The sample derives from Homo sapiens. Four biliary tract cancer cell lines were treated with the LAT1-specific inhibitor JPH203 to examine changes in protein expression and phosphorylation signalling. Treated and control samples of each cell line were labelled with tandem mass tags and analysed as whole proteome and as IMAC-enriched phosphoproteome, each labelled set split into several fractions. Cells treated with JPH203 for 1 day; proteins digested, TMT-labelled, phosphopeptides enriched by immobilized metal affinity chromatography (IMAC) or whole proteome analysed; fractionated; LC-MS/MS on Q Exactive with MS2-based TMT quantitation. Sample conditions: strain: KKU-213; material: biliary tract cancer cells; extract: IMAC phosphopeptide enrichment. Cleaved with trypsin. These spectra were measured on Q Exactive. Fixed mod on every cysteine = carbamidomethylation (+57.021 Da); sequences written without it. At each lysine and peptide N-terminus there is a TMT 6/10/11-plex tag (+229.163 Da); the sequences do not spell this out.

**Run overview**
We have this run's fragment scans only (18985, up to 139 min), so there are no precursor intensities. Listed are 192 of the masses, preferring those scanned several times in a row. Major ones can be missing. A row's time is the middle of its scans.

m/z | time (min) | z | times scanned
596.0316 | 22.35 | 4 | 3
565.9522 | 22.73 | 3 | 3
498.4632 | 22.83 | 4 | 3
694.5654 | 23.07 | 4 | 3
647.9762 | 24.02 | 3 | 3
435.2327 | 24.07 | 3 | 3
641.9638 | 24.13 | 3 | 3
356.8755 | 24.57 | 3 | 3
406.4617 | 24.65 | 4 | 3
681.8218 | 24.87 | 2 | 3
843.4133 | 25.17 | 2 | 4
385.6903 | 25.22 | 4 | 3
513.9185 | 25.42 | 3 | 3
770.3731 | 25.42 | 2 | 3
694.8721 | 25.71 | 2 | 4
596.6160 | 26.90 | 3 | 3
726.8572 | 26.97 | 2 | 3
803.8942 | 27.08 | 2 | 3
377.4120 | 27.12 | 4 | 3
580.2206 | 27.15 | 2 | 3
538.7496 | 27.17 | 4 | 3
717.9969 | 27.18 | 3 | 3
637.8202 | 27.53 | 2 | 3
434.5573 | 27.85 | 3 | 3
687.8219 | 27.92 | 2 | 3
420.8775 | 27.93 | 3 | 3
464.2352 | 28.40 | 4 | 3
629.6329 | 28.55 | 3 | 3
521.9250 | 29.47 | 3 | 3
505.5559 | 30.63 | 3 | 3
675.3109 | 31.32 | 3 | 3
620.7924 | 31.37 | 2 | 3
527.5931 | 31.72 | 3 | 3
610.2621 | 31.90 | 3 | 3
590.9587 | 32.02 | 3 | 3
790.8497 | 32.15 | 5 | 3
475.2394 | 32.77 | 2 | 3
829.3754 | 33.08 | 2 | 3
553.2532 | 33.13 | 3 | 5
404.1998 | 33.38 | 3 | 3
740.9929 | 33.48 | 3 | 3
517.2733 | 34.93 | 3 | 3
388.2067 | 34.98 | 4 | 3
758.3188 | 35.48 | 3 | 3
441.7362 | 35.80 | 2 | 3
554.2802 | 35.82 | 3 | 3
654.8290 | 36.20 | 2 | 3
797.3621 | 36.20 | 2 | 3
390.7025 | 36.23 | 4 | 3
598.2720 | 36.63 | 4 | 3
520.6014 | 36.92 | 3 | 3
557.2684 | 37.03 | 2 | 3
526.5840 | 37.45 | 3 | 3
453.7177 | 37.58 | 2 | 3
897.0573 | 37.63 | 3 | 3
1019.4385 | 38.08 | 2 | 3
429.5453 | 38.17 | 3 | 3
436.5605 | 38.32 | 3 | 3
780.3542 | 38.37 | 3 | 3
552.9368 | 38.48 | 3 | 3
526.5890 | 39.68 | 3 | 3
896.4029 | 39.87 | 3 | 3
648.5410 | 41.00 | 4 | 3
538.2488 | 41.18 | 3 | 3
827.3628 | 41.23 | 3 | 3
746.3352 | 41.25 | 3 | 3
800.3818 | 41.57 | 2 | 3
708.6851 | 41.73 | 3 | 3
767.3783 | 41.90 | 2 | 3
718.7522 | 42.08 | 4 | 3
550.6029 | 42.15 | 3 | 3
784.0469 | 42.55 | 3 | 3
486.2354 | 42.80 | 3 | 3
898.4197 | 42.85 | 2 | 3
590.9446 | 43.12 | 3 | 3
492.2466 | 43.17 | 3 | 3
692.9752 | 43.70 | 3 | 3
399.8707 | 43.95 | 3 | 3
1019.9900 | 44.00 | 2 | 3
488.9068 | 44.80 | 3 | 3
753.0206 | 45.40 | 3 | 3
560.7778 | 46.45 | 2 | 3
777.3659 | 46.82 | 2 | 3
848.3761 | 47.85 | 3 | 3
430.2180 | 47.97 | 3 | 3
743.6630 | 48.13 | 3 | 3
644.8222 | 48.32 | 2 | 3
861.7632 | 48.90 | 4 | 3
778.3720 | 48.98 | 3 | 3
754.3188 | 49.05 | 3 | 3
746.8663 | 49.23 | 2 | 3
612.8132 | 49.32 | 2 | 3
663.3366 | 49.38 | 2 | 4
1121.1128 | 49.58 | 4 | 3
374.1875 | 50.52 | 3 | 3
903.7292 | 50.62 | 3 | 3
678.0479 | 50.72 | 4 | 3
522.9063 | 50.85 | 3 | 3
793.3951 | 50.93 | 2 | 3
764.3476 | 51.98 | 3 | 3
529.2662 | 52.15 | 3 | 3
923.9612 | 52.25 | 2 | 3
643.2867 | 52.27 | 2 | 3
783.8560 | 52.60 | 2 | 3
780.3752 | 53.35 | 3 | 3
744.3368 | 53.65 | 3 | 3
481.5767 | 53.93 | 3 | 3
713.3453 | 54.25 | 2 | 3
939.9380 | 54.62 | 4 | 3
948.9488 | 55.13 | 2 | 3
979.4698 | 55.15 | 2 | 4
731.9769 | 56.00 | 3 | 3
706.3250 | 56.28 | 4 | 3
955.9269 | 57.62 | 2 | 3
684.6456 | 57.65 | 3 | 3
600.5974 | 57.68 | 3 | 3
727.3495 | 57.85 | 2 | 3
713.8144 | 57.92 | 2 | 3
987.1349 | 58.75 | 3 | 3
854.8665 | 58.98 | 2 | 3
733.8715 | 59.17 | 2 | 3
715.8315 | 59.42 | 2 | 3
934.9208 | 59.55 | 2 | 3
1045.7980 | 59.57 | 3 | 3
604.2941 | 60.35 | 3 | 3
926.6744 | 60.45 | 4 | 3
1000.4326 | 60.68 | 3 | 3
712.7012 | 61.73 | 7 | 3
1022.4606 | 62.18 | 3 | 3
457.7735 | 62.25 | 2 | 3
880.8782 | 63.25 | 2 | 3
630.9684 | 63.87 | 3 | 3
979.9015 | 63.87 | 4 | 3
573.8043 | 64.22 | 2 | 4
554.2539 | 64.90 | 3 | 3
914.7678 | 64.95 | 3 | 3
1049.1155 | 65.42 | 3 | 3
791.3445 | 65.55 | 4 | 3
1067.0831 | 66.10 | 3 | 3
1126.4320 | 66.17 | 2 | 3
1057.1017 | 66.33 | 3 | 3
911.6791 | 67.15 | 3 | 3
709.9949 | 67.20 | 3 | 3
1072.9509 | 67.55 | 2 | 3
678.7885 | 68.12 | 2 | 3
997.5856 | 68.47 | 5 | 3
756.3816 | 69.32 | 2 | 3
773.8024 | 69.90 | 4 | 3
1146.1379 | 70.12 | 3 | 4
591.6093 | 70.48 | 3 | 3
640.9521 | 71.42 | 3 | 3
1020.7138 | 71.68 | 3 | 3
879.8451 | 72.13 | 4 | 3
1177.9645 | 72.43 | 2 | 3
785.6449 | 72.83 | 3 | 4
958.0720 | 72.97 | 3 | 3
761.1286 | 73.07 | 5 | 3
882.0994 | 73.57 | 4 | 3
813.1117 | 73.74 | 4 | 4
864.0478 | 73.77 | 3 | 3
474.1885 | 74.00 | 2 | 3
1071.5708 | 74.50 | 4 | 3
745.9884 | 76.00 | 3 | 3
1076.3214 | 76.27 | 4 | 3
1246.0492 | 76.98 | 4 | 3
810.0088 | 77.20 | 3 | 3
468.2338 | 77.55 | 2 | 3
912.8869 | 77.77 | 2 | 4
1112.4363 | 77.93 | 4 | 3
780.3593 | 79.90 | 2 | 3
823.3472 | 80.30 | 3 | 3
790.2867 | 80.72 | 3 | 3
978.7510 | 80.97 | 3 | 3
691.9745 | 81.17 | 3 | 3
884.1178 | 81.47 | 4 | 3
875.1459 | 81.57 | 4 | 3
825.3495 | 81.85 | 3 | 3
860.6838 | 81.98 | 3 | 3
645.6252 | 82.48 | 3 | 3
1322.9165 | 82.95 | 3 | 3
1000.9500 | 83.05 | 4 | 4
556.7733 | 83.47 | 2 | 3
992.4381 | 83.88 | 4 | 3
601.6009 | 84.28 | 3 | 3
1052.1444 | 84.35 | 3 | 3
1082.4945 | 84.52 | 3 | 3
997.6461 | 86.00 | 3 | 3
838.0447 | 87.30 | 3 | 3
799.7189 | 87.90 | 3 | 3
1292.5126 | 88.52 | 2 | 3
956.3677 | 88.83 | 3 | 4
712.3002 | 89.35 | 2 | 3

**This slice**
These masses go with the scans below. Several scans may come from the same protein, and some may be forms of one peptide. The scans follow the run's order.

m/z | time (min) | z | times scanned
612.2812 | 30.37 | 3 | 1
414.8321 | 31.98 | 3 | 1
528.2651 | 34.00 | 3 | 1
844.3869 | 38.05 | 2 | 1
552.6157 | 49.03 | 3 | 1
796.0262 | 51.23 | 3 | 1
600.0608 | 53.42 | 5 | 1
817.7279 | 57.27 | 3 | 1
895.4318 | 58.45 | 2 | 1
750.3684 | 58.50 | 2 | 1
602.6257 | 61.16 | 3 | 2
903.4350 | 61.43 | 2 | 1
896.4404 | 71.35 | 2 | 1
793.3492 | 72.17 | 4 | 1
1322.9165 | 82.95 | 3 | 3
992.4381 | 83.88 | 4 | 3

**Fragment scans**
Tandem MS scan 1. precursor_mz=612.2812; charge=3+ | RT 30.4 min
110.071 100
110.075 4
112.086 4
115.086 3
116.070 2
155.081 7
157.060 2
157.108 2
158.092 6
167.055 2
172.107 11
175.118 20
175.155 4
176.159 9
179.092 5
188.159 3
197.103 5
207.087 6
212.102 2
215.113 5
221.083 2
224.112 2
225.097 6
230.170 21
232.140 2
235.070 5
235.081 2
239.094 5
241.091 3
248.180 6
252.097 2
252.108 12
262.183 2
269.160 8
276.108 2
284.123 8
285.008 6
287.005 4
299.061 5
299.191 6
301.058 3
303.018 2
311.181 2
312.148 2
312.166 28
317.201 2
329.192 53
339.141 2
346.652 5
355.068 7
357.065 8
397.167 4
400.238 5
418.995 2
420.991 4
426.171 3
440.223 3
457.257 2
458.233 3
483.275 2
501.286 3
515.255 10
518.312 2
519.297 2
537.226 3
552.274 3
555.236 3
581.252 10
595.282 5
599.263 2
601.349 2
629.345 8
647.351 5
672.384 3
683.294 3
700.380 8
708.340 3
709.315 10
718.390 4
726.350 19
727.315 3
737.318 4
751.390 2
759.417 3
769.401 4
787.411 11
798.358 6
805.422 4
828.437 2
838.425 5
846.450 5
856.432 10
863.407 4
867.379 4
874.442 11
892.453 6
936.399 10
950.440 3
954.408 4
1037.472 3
Match: S(ph)TTQASSHNPGEPGR - likely, 65%; ST(ph)TQASSHNPGEPGR - long shot, 30%
The fragments leave the site open.
Protein: Specifically androgen-regulated gene protein (SARG, Q9BW04)
Peak identities (first sequence): y1 175.118; y2 232.140; y3 329.192; y4 458.233; y5 515.255; y7 726.350; y8 863.407; y9 950.440; y10 1037.472; b1 397.167; b3 599.263; b4 727.315; b5 798.358; y1-H2O 157.108; y1-NH3 158.092; y2-NH3 215.113; y3-H2O 311.181; y3-NH3 312.166; y4-H2O 440.223; y6-NH3 595.282; y7-H2O 708.340; b2-H3PO4 400.238; b3-H3PO4 501.286; b3-H2O 581.252; b4-H3PO4 629.345; b4-H2O 709.315; b5-H3PO4 700.380; b6-H3PO4 787.411; b6-H2O 867.379; b7-H3PO4 874.442; b7-H2O 954.408; PG internal 155.081; SH-CO internal 197.103; SH-H2O internal 207.087; NP internal 212.102; HN-CO internal 224.112; SH internal 225.097; HN internal 252.108; PGE internal 284.123; SHN internal 339.141; SSHN internal 426.171; imm. H 110.071; imm. R-NH3 112.086; whole tag 230.170

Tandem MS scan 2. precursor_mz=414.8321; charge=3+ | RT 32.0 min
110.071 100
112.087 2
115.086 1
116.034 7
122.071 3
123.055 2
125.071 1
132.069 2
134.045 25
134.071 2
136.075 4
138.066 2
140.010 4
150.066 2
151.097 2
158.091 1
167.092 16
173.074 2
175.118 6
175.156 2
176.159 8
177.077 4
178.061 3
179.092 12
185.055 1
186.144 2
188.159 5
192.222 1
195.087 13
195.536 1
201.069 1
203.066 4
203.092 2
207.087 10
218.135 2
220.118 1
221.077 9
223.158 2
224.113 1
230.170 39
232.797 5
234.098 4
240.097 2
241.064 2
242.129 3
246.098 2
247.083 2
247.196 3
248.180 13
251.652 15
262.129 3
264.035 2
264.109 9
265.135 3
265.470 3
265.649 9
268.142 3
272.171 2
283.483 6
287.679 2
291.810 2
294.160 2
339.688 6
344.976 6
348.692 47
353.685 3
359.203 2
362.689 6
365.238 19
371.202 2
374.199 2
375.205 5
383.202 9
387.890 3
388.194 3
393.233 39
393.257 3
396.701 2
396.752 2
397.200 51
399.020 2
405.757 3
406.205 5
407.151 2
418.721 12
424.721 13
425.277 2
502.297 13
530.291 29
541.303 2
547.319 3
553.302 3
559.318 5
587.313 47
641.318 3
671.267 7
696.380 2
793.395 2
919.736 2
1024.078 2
Match: YHGHS(ph)MSD - very likely, 95%
Protein: Pyruvate dehydrogenase E1 component subunit alpha, somatic form, mitochondrial (PDHA1, P08559) (or a close relative)
Peak identities: y1 134.045; y2 221.077; b1 393.233; b2 530.291; b2²⁺ 265.649; b3 587.313; b3²⁺ 294.160; b4²⁺ 362.689; y1-H2O 116.034; y2-H2O 203.066; b4-H2O²⁺ 353.685; b5-H3PO4 793.395; b5-H3PO4²⁺ 397.200; a1 365.238; a2 502.297; a3 559.318; HG-CO internal 167.092; HG internal 195.087; imm. H 110.071; imm. Y 136.075; whole tag 230.170

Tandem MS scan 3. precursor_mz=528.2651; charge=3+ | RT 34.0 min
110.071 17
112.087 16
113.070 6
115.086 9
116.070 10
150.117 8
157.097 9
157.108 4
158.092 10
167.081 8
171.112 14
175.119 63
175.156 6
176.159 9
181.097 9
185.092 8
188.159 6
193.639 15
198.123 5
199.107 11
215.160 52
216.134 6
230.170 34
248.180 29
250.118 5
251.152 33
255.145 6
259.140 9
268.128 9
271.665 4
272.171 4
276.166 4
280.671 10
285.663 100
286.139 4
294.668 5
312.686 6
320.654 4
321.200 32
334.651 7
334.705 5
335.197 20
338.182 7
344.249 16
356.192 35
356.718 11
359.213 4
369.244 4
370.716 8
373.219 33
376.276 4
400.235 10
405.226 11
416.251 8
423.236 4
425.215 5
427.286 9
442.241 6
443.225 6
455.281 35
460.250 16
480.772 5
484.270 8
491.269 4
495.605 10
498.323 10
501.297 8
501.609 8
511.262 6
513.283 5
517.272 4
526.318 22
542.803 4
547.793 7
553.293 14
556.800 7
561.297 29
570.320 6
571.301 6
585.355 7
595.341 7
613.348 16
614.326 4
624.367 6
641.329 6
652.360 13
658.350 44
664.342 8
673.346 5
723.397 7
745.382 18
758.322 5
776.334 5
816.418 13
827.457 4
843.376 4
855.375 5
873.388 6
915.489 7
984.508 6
Match: RN(deam)S(ph)VASPTSPTR - very likely, 90%
Protein: Coiled-coil domain-containing protein 120 (CCDC120, Q96HB5)
Peak identities: y1 175.119; y2 276.166; y3 373.219; y4 460.250; y5 561.297; y6 658.350; y7 745.382; y8 816.418; y9 915.489; b1²⁺ 193.639; b2 501.297; b2²⁺ 251.152; b3²⁺ 334.651; y1-H2O 157.108; y1-NH3 158.092; y2-NH3 259.140; y3-NH3 356.192; y4-H2O 442.241; y4-NH3 443.225; y6-NH3 641.329; y10-H3PO4 984.508; b2-NH3 484.270; b3-H3PO4 570.320; b3-H3PO4²⁺ 285.663; b4-H3PO4²⁺ 335.197; b5-H3PO4²⁺ 370.716; b6-H3PO4 827.457; b8-H3PO4²⁺ 513.283; b9-H3PO4²⁺ 556.800; prec-H3PO4³⁺ 495.605; SP-CO internal 157.097; SP-H2O internal 167.081; VA internal 171.112; PT-H2O internal 181.097; SP internal 185.092; PT internal 199.107; SPT-H2O internal 268.128; SPT internal 286.139; imm. R-NH3 112.087; whole tag 230.170

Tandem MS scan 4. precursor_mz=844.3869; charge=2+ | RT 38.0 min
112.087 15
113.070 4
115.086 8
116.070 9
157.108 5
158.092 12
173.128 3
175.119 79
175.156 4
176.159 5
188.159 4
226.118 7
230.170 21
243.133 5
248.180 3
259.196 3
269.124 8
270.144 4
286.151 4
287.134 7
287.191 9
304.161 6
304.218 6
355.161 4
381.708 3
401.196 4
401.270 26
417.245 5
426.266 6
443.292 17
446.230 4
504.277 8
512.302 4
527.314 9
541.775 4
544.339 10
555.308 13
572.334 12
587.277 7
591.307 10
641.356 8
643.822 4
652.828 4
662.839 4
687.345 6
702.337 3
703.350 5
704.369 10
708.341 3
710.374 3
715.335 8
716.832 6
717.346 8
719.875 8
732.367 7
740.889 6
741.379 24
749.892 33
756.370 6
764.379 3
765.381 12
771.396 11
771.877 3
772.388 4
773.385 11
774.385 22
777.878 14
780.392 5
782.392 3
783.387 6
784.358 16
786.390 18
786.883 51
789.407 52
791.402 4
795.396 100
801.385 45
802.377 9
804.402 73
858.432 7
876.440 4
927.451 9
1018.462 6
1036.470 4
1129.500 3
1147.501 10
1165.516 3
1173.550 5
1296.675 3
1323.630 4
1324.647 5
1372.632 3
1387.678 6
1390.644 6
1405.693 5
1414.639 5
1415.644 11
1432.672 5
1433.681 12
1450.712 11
Match: GRECS(ph)PTSSLER - near certain, 99%
Protein: PHD and RING finger domain-containing protein 1 (PHRF1, Q9P1Y6)
Peak identities: y1 175.119; y2 304.161; y3 417.245; y4 504.277; y5 591.307; y7 789.407; b1 287.191; b2 443.292; b3 572.334; b4 732.367; y1-H2O 157.108; y1-NH3 158.092; y2-H2O 286.151; y2-NH3 287.134; y7-H2O 771.396; y7-NH3 772.388; y8-H3PO4 858.432; y9-H3PO4 1018.462; y10-H3PO4 1147.501; b2-NH3 426.266; b3-NH3 555.308; b4-NH3 715.335; b5-H3PO4 801.385; b9-H3PO4 1173.550; b9-H3PO4²⁺ 587.277; b10-H3PO4²⁺ 643.822; b11-H3PO4²⁺ 708.341; a1 259.196; a3 544.339; a4 704.369; prec-H3PO4²⁺ 795.396; LE internal 243.133; imm. R-NH3 112.087; whole tag 230.170

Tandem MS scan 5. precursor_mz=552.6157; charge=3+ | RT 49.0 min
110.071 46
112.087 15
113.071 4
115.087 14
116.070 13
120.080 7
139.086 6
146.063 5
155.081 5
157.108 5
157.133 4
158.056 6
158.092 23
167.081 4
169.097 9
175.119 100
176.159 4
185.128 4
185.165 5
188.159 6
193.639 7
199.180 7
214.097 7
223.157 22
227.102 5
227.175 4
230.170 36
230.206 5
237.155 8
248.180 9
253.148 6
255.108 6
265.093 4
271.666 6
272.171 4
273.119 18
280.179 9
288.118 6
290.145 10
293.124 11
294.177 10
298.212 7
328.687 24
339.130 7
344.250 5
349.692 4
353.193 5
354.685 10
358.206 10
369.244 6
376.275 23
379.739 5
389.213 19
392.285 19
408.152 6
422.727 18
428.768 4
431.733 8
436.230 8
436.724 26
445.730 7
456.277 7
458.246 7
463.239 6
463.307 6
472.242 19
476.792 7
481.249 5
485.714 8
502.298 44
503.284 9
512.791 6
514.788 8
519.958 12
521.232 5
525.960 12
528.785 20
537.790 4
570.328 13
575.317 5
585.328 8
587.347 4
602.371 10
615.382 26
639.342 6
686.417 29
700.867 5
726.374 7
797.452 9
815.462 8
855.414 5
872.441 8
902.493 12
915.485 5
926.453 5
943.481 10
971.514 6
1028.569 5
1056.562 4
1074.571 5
Match: RSNS(ph)SEALLVDR - near certain, 98%
Protein: Coiled-coil domain-containing protein 120 (CCDC120, Q96HB5)
Peak identities: y1 175.119; y2 290.145; y3 389.213; y4 502.298; y5 615.382; y6 686.417; y7 815.462; y8 902.493; b1²⁺ 193.639; b2²⁺ 237.155; b3 587.347; b3²⁺ 294.177; b6²⁺ 485.714; b7²⁺ 521.232; y1-H2O 157.108; y1-NH3 158.092; y2-NH3 273.119; y7-H2O 797.452; y9-H3PO4 971.514; b2-NH3 456.277; b4-H3PO4²⁺ 328.687; b6-H3PO4 872.441; b6-H3PO4²⁺ 436.724; b7-H3PO4 943.481; b7-H3PO4²⁺ 472.242; b8-H3PO4 1056.562; b8-H3PO4²⁺ 528.785; b9-H3PO4²⁺ 585.328; prec-H3PO4³⁺ 519.958; AL-CO internal 157.133; AL internal 185.128; LL-CO internal 199.180; LL internal 227.175; SEA internal 288.118; ALL internal 298.212; imm. R-NH3 112.087; whole tag 230.170

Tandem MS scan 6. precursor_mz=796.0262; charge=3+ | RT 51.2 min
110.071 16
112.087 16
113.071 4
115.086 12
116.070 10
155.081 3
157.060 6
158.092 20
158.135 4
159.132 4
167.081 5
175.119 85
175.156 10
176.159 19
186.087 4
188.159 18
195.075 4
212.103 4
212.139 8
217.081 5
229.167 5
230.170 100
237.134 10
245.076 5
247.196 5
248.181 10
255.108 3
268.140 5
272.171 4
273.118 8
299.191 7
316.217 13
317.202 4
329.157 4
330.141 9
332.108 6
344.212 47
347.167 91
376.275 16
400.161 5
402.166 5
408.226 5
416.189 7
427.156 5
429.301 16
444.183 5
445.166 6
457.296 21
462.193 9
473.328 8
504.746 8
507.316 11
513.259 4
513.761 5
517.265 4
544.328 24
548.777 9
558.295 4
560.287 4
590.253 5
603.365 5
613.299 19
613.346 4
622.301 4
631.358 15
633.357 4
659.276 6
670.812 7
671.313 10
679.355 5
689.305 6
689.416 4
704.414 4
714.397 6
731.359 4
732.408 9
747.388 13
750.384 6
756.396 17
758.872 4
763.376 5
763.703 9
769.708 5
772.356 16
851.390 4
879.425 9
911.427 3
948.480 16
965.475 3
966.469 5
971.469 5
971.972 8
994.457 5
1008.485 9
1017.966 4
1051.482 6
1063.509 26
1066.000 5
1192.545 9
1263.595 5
Match: NLSSTTDDEAPRLS(ph)QN(deam)GDR - very likely, 90%
Protein: Ladinin-1 (LAD1, O00515)
Peak identities: y1 175.119; y3 347.167; y4 462.193; y5 590.253; b1 344.212; b2 457.296; b3 544.328; b4 631.358; b5 732.408; b7 948.480; b8 1063.509; b9 1192.545; b10 1263.595; b12²⁺ 758.872; y1-NH3 158.092; y2-NH3 273.118; y3-H2O 329.157; y3-NH3 330.141; y4-H2O 444.183; y4-NH3 445.166; y6-H3PO4 659.276; y7-H3PO4 772.356; y7-NH3²⁺ 427.156; y9-H3PO4²⁺ 513.259; y10-H3PO4²⁺ 548.777; y11-H3PO4²⁺ 613.299; y12-H3PO4²⁺ 670.812; b4-H2O 613.346; b5-H2O 714.397; b16-H3PO4²⁺ 971.469; a1 316.217; a2 429.301; a4 603.365; a5 704.414; TD internal 217.081; DE internal 245.076; TDD internal 332.108; imm. R-NH3 112.087; whole tag 230.170; y12-H3PO4²⁺ M+1 671.313; b16-H3PO4²⁺ M+1 971.972

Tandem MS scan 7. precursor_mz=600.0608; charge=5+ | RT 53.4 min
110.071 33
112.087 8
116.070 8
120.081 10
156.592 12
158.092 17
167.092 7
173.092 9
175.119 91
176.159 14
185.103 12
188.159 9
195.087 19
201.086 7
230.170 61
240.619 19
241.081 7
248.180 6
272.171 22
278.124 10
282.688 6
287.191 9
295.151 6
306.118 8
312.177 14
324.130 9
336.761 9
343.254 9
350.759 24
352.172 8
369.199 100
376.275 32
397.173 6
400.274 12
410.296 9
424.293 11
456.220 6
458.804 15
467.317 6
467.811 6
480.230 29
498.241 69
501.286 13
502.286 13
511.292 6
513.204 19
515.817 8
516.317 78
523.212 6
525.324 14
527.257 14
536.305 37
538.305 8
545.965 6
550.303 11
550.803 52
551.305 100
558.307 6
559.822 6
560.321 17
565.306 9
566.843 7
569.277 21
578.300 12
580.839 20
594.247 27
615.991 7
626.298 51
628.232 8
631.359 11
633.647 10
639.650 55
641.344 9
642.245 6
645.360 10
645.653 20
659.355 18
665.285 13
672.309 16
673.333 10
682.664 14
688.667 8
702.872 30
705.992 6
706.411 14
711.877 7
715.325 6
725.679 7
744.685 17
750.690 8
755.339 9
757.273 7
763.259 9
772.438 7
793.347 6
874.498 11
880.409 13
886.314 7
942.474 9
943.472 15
Match: LKFS(ph)DEEDGRDS(ph)DEEGAEGHR - near certain, 99%
Protein: Protein PRRC2A (PRRC2A, P48634)
Peak identities: y1 175.119; y2 312.177; y2²⁺ 156.592; y3 369.199; y3²⁺ 185.103; y4 498.241; y5 569.277; y6 626.298; y7 755.339; b1 343.254; b2²⁺ 350.759; b3²⁺ 424.293; b5²⁺ 565.306; y1-NH3 158.092; y2-NH3 295.151; y3-NH3 352.172; y4-H2O 480.230; y4-H2O²⁺ 240.619; b4-H3PO4²⁺ 458.804; b5-H3PO4²⁺ 516.317; b6-H3PO4²⁺ 580.839; b7-H3PO4²⁺ 645.360; b8-H3PO4²⁺ 702.872; GH-CO internal 167.092; AE-CO internal 173.092; GH internal 195.087; AE internal 201.086; EGH-H2O internal 306.118; EGH internal 324.130; imm. H 110.071; imm. R-NH3 112.087; imm. F 120.081; whole tag 230.170

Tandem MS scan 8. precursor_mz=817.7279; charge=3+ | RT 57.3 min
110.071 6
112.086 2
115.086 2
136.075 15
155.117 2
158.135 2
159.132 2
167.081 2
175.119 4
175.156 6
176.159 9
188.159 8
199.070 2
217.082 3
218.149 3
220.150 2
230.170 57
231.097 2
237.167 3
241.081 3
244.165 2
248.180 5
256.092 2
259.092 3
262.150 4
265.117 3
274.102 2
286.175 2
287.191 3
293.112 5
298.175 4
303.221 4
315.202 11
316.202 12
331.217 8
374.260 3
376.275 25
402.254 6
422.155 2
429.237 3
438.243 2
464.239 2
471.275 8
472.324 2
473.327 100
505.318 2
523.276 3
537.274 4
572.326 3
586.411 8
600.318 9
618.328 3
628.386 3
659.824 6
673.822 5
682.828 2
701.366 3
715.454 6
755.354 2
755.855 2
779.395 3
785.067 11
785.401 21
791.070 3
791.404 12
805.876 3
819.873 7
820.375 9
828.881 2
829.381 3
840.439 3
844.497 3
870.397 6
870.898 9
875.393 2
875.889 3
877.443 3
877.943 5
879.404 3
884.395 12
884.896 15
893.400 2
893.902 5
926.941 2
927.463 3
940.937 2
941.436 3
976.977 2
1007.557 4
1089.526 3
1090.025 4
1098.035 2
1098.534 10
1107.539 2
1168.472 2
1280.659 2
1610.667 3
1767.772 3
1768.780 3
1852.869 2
Match: TAS(ph)ETRSEGSEYEEIPK - toss-up, 50%; TASET(ph)RSEGSEYEEIPK - long shot, 35%; TASETRS(ph)EGSEYEEIPK - long shot, 10%
The fragments leave the site open.
Protein: Protein PRRC2A (PRRC2A, P48634)
Peak identities (first sequence): y1 376.275; y2 473.327; y2²⁺ 237.167; y3 586.411; y4 715.454; y5 844.497; y6 1007.557; y9 1280.659; y13²⁺ 877.443; b1 331.217; b2 402.254; b3-H3PO4 471.275; b4-H3PO4 600.318; b5-H3PO4 701.366; b6-H3PO4²⁺ 429.237; b8-H3PO4²⁺ 537.274; b11-H3PO4²⁺ 673.822; b12-H3PO4²⁺ 755.354; b13-H3PO4²⁺ 819.873; b14-H3PO4 1767.772; b14-H3PO4²⁺ 884.395; b15-H3PO4²⁺ 940.937; a1 303.221; a2 374.260; prec-H3PO4³⁺ 785.067; SE-H2O internal 199.070; SE internal 217.082; ET internal 231.097; EE-H2O internal 241.081; SEG-H2O internal 256.092; EE internal 259.092; EY-CO internal 265.117; SEG internal 274.102; EY internal 293.112; EYE internal 422.155; imm. R-NH3 112.086; imm. Y 136.075; whole tag 230.170; b12-H3PO4²⁺ M+1 755.855; prec-H3PO4³⁺ M+1 785.401; b13-H3PO4²⁺ M+1 820.375; y13²⁺ M+1 877.943; b14-H3PO4²⁺ M+1 884.896; b15-H3PO4²⁺ M+1 941.436; b14-H3PO4 M+1 1768.780

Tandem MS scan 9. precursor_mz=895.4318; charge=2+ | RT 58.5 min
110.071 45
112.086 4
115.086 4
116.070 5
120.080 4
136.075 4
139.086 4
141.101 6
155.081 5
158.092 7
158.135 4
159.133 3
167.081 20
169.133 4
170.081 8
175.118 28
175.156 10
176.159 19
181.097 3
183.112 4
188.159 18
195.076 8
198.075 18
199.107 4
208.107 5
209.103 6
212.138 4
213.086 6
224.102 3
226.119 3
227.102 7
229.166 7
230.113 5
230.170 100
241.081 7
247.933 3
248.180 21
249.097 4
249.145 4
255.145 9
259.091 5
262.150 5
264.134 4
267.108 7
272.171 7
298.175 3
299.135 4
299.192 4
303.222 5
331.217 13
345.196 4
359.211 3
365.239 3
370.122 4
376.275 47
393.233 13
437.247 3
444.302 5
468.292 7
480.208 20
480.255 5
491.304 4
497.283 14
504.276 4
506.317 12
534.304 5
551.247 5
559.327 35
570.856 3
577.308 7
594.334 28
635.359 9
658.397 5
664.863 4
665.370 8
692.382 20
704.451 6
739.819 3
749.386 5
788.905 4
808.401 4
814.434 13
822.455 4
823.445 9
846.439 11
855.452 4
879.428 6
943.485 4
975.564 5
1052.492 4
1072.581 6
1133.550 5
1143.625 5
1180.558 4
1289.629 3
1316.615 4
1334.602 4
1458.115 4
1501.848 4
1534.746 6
Match: TLDVS(ph)TDEEDK - likely, 65%; TLDVST(ph)DEEDK - long shot, 30%
The fragments leave the site open.
Protein: Intron Large complex component GCFC2 (GCFC2, P16383)
Peak identities (first sequence): y1 376.275; y2 491.304; y4 749.386; b1 331.217; b2 444.302; b3 559.327; b4 658.397; y8-H3PO4 1133.550; b7-H3PO4 943.485; a1 303.222; prec-H3PO4²⁺ 846.439; whole tag 230.170

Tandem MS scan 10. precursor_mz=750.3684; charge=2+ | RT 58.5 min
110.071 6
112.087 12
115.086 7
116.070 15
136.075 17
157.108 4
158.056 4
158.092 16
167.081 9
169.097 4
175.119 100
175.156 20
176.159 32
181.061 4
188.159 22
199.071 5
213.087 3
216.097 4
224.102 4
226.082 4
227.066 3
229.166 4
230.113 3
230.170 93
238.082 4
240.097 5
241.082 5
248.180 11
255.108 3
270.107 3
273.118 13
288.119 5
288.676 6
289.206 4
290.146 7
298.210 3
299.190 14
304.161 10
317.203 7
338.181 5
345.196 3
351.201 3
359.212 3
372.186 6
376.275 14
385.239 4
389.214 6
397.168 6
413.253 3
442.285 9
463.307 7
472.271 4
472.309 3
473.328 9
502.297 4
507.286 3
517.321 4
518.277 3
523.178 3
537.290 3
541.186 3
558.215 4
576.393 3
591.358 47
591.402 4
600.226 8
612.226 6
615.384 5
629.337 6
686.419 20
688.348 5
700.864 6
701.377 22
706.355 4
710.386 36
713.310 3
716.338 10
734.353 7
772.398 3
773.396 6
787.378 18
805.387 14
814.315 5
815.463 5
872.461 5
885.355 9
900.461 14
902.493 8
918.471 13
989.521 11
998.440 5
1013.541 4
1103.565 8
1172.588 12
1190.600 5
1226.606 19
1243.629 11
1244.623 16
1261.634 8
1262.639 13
Compared with scan 5, this peptide measures about 156.10 Da lighter. Recurring here: scan 5's y1, y2, y3, y4, y5, y6, y7 and y8.
Match: S(ph)NSSEALLVDR - near certain, 99%
Protein: Coiled-coil domain-containing protein 120 (CCDC120, Q96HB5)
Peak identities: y1 175.119; y2 290.146; y3 389.214; y4 502.297; y5 615.384; y6 686.419; y7 815.463; y8 902.493; y9 989.521; y10 1103.565; b1 397.168; b5 814.315; b6 885.355; b7 998.440; y1-H2O 157.108; y1-NH3 158.092; y2-NH3 273.118; y3-NH3 372.186; y5-H2O²⁺ 299.190; b5-H3PO4 716.338; b6-H3PO4 787.378; b7-H3PO4 900.461; b8-H3PO4 1013.541; prec-H3PO4²⁺ 701.377; SEA-H2O internal 270.107; SEA internal 288.119; ALL internal 298.210; imm. R-NH3 112.087; whole tag 230.170

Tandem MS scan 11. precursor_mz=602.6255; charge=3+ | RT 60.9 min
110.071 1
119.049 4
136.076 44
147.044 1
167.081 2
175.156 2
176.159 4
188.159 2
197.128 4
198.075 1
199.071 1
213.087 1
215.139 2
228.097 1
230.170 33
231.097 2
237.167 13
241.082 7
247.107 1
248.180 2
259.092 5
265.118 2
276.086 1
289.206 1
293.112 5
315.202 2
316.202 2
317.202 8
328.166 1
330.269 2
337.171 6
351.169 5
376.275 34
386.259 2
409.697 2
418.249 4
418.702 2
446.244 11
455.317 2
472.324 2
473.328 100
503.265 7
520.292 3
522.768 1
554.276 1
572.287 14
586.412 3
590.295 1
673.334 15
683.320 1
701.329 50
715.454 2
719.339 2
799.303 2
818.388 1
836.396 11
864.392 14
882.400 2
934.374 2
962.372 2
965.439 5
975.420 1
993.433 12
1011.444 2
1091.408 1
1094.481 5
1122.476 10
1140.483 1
Match: SEGS(ph)EYEEIPK - near certain, 99%
Protein: Protein PRRC2A (PRRC2A, P48634) (or a close relative)
Peak identities: y1 376.275; y2 473.328; y2²⁺ 237.167; y3 586.412; y4 715.454; b1 317.202; b2 446.244; b3 503.265; b5 799.303; b6 962.372; b7 1091.408; y2-H2O 455.317; b4-H3PO4 572.287; b5-H3PO4 701.329; b6-H3PO4 864.392; b7-H3PO4 993.433; b8-H3PO4 1122.476; a1 289.206; a2 418.249; a6 934.374; EE-CO internal 231.097; EE-H2O internal 241.082; EE internal 259.092; EY-CO internal 265.118; EY internal 293.112; imm. Y 136.076; whole tag 230.170

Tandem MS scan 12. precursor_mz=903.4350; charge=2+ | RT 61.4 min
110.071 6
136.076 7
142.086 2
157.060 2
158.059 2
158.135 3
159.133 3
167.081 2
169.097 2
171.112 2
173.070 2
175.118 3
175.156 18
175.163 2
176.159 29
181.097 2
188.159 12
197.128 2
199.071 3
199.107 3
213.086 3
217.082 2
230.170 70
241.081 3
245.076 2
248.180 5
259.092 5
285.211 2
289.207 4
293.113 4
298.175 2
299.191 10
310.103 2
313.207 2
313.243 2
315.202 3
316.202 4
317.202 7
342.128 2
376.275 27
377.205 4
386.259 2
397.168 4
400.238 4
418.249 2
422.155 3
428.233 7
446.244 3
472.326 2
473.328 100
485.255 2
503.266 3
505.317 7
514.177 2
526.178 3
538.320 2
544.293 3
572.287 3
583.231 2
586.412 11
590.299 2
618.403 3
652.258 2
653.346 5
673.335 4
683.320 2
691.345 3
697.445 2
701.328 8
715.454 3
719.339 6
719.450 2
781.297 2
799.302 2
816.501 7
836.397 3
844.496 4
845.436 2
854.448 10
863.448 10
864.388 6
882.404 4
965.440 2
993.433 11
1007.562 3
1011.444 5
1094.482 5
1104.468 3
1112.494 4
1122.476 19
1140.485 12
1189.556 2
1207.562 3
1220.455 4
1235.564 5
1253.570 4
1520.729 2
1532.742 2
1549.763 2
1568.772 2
The same neutral mass as scan 11, in a different charge state. A modification may sit on another residue here, which would move the fragments between the two sites. Shared peaks include scan 11's b5, y1, y2, y3 and y4.
Match: S(ph)EGSEYEEIPK - likely, 65%; SEGS(ph)EYEEIPK - long shot, 35%
The fragments leave the site open.
Protein: Protein PRRC2A (PRRC2A, P48634) (or a close relative)
Peak identities (first sequence): y1 376.275; y2 473.328; y3 586.412; y4 715.454; y5 844.496; y6 1007.562; b1 397.168; b3 583.231; b5 799.302; b8 1220.455; y4-H2O 697.445; b2-H3PO4 428.233; b3-H3PO4 485.255; b4-H3PO4 572.287; b4-H2O 652.258; b5-H3PO4 701.328; b5-H2O 781.297; b6-H3PO4 864.388; b7-H3PO4 993.433; b8-H3PO4 1122.476; b9-H3PO4 1235.564; prec-H3PO4²⁺ 854.448; EYE internal 422.155; imm. Y 136.076; whole tag 230.170

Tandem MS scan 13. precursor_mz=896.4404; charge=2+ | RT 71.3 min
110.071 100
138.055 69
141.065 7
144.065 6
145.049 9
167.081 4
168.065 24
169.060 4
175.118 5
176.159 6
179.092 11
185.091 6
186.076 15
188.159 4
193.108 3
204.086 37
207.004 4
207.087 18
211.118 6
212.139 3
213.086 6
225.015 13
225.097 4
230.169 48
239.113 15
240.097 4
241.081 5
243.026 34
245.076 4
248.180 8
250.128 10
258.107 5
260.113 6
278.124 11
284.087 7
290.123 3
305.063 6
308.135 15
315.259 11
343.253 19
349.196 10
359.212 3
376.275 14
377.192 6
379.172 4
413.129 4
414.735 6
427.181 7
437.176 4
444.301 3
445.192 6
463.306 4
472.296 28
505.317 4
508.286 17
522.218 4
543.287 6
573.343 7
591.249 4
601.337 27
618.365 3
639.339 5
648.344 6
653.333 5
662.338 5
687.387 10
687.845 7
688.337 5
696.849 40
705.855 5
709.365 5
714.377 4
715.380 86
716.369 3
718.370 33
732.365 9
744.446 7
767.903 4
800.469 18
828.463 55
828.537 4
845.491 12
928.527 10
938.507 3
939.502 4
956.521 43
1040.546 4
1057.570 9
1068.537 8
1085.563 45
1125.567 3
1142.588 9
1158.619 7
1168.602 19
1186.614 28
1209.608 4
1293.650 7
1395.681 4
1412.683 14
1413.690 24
Match: LEENLQETHS(ph)AVL - near certain, 99%
Protein: Solute carrier family 35 member F2 (SLC35F2, Q8IXU6)
Peak identities: b1 343.253; b2 472.296; b3 601.337; b4 715.380; b5 828.463; b6 956.521; b7 1085.563; b8 1186.614; b9²⁺ 662.338; y5-H3PO4 508.286; b6-H2O 938.507; b6-NH3 939.502; b7-NH3 1068.537; b8-H2O 1168.602; b9-H2O²⁺ 653.333; b10-H3PO4²⁺ 696.849; b11-H3PO4²⁺ 732.365; a1 315.259; a2 444.301; a3 573.343; a4 687.387; a5 800.469; a6 928.527; a7 1057.570; a8 1158.619; TH-CO internal 211.118; TH internal 239.113; QE-H2O internal 240.097; QE internal 258.107; HS(ph) internal 305.063; imm. H 110.071; whole tag 230.169

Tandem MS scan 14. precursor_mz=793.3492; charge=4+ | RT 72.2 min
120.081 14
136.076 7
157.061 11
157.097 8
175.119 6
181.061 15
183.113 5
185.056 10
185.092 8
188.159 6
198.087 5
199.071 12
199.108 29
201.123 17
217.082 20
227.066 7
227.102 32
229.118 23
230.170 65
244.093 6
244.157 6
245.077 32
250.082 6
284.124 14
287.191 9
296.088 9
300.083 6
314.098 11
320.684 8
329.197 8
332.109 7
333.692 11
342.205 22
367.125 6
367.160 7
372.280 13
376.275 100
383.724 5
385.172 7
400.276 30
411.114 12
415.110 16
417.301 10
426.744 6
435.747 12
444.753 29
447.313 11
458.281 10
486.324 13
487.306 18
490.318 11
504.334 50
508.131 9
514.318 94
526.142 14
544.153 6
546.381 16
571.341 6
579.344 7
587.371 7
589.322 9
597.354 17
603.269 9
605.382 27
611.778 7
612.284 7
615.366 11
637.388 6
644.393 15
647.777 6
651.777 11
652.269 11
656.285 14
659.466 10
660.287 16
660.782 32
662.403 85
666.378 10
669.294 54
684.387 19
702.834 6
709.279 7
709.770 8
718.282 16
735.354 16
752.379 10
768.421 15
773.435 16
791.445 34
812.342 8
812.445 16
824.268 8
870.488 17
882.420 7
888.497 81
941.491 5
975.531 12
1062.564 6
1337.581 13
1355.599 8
Match: GLNTS(ph)QES(ph)DDDILDESSSPEGTQK - likely, 75%; GLNTS(ph)QESDDDILDES(ph)SSPEGTQK - long shot, 15%
The fragments leave the site open.
Protein: Rho guanine nucleotide exchange factor 16 (ARHGEF16, Q5VV41)
Peak identities (first sequence): y1 376.275; y2 504.334; y3 605.382; y4 662.403; y5 791.445; y6 888.497; y6²⁺ 444.753; y7 975.531; y8 1062.564; b1 287.191; b2 400.276; b3 514.318; b4 615.366; y2-NH3 487.306; y2-NH3²⁺ 244.157; y3-H2O 587.371; y4-H2O 644.393; y5-H2O 773.435; y6-H2O 870.488; y6-H2O²⁺ 435.747; b4-H2O 597.354; b5-H3PO4 684.387; b6-H3PO4 812.445; b7-H3PO4 941.491; a2 372.280; a3 486.324; SP-CO internal 157.097; SP internal 185.092; ES-H2O internal 199.071; PE-CO internal 199.108; DI-CO internal 201.123; ES internal 217.082; DE-H2O internal 227.066; PE internal 227.102; DI internal 229.118; DE internal 245.077; PEG internal 284.124; DES-H2O internal 314.098; DES internal 332.109; DIL internal 342.205; PEGT internal 385.172; whole tag 230.170

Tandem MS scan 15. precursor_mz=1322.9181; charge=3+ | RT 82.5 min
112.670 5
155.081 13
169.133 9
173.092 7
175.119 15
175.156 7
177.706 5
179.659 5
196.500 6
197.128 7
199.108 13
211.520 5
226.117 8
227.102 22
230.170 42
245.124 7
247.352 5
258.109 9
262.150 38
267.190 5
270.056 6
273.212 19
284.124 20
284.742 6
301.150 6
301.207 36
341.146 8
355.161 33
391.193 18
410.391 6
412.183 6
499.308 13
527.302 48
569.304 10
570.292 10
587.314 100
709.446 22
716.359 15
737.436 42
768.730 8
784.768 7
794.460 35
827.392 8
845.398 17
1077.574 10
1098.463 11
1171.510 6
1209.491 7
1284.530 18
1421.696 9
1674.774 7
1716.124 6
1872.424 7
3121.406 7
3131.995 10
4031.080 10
Match: APEPLGPADQSELGPEQLEAEVGES(ph)S(ph)DEEPVESR - likely, 65%; APEPLGPADQS(ph)ELGPEQLEAEVGES(ph)SDEEPVESR - long shot, 15%; APEPLGPADQS(ph)ELGPEQLEAEVGESS(ph)DEEPVESR - long shot, 10%
The fragments leave the site open.
Protein: Caveolae-associated protein 3 (CAVIN3, Q969G5)
Peak identities (first sequence): y1 175.119; y2 262.150; y3 391.193; y5 587.314; y6 716.359; y7 845.398; b1 301.207; b3 527.302; b5 737.436; b6 794.460; b9 1077.574; b12 1421.696; y2-NH3 245.124; y5-H2O 569.304; y5-NH3 570.292; y7-H2O 827.392; a1 273.212; a3 499.308; a5 709.446; GP internal 155.081; PV-CO internal 169.133; PV internal 197.128; PE-CO internal 199.108; GPA internal 226.117; PE internal 227.102; EQ internal 258.109; PAD internal 284.124; GPAD internal 341.146; PEQ internal 355.161; PADQ internal 412.183; whole tag 230.170

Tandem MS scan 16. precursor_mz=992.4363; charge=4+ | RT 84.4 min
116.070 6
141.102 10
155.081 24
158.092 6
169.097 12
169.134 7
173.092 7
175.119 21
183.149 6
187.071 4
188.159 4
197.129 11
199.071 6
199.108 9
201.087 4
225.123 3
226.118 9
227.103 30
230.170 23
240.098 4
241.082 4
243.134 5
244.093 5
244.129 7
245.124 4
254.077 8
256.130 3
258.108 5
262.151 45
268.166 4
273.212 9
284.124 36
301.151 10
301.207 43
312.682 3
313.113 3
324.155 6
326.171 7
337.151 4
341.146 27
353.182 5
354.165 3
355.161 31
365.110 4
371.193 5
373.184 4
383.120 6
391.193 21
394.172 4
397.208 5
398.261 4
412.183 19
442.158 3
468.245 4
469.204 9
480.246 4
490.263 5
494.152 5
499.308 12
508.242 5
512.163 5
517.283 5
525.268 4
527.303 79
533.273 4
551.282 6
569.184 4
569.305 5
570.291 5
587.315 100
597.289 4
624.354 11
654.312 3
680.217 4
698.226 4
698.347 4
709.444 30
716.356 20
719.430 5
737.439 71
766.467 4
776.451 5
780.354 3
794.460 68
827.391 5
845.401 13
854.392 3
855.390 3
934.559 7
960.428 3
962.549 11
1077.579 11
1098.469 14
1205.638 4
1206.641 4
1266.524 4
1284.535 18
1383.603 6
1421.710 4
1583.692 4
Match: APEPLGPADQSELGPEQLEAEVGES(ph)S(ph)DEEPVESR - likely, 80%; APEPLGPADQS(ph)ELGPEQLEAEVGES(ph)SDEEPVESR - long shot, 10%; APEPLGPADQS(ph)ELGPEQLEAEVGESS(ph)DEEPVESR - long shot, 5%
The fragments leave the site open.
Protein: Caveolae-associated protein 3 (CAVIN3, Q969G5)
Peak identities (first sequence): y1 175.119; y2 262.151; y3 391.193; y4 490.263; y5 587.315; y6 716.356; y7 845.401; y8 960.428; b1 301.207; b2 398.261; b3 527.303; b4 624.354; b5 737.439; b6 794.460; b8 962.549; b9 1077.579; b10 1205.638; b12 1421.710; y1-NH3 158.092; y2-NH3 245.124; y3-H2O 373.184; y5-H2O 569.305; y5-NH3 570.291; y6-H2O 698.347; y7-H2O 827.391; b5-H2O 719.430; b6-H2O 776.451; a1 273.212; a3 499.308; a5 709.444; a6 766.467; a8 934.559; PA-CO internal 141.102; GP internal 155.081; PA internal 169.097; PV-CO internal 169.134; EA-CO internal 173.092; AD internal 187.071; PV internal 197.129; PE-CO internal 199.108; EA internal 201.087; EL-H2O internal 225.123; GPA internal 226.118; PE internal 227.103; EQ-H2O internal 240.098; EL internal 243.134; DQ internal 244.093; EQ internal 258.108; PLG internal 268.166; PAD internal 284.124; PEP internal 324.155; EPV internal 326.171; PEQ-H2O internal 337.151; GPAD internal 341.146; EQL-H2O internal 353.182; PEQ internal 355.161; EQL internal 371.193; EPLG internal 397.208; PADQ internal 412.183; PEQL internal 468.245; PLGPAD internal 551.282; PEQLE internal 597.289; whole tag 230.170; b10 M+1 1206.641

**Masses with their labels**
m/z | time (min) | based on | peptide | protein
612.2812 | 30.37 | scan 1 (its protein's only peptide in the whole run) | S(ph)TTQASSHNPGEPGR (site uncertain) | SARG (rests on one peptide)
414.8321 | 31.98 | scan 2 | YHGHS(ph)MSD | PDHA1 (or a close relative)
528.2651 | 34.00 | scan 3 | RN(deam)S(ph)VASPTSPTR | CCDC120
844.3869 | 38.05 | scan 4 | GRECS(ph)PTSSLER | PHRF1
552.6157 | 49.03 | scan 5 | RSNS(ph)SEALLVDR | CCDC120
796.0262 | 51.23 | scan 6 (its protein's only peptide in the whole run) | NLSSTTDDEAPRLS(ph)QN(deam)GDR | LAD1 (rests on one peptide)
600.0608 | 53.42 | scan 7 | LKFS(ph)DEEDGRDS(ph)DEEGAEGHR | PRRC2A
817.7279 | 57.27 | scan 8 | TAS(ph)ETRSEGSEYEEIPK (site uncertain) | PRRC2A
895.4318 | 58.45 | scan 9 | TLDVS(ph)TDEEDK (site uncertain) | GCFC2
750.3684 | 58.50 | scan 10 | S(ph)NSSEALLVDR | CCDC120
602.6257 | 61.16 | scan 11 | SEGS(ph)EYEEIPK | PRRC2A (or a close relative)
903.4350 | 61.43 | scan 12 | S(ph)EGSEYEEIPK (site uncertain) | PRRC2A (or a close relative)
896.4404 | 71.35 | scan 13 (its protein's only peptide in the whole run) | LEENLQETHS(ph)AVL | SLC35F2 (rests on one peptide)
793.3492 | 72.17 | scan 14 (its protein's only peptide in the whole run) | GLNTS(ph)QES(ph)DDDILDESSSPEGTQK (site uncertain) | ARHGEF16 (rests on one peptide)
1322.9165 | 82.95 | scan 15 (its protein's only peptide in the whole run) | APEPLGPADQSELGPEQLEAEVGES(ph)S(ph)DEEPVESR (site uncertain) | CAVIN3 (rests on one peptide)
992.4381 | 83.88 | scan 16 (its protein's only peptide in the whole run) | APEPLGPADQSELGPEQLEAEVGES(ph)S(ph)DEEPVESR (site uncertain) | CAVIN3 (rests on one peptide)

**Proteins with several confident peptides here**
- Scans 3, 5 and 10: 3 peptides of Coiled-coil domain-containing protein 120 (CCDC120, Q96HB5). These scans cover residues 278-289 and 357-368 of its 630 residues.
- Scans 7, 8, 11 and 12: 3 peptides of Protein PRRC2A (PRRC2A, P48634). These scans cover residues 339-359 and 1083-1099 of its 2157 residues. 1 of the peptides could also come from a close relative.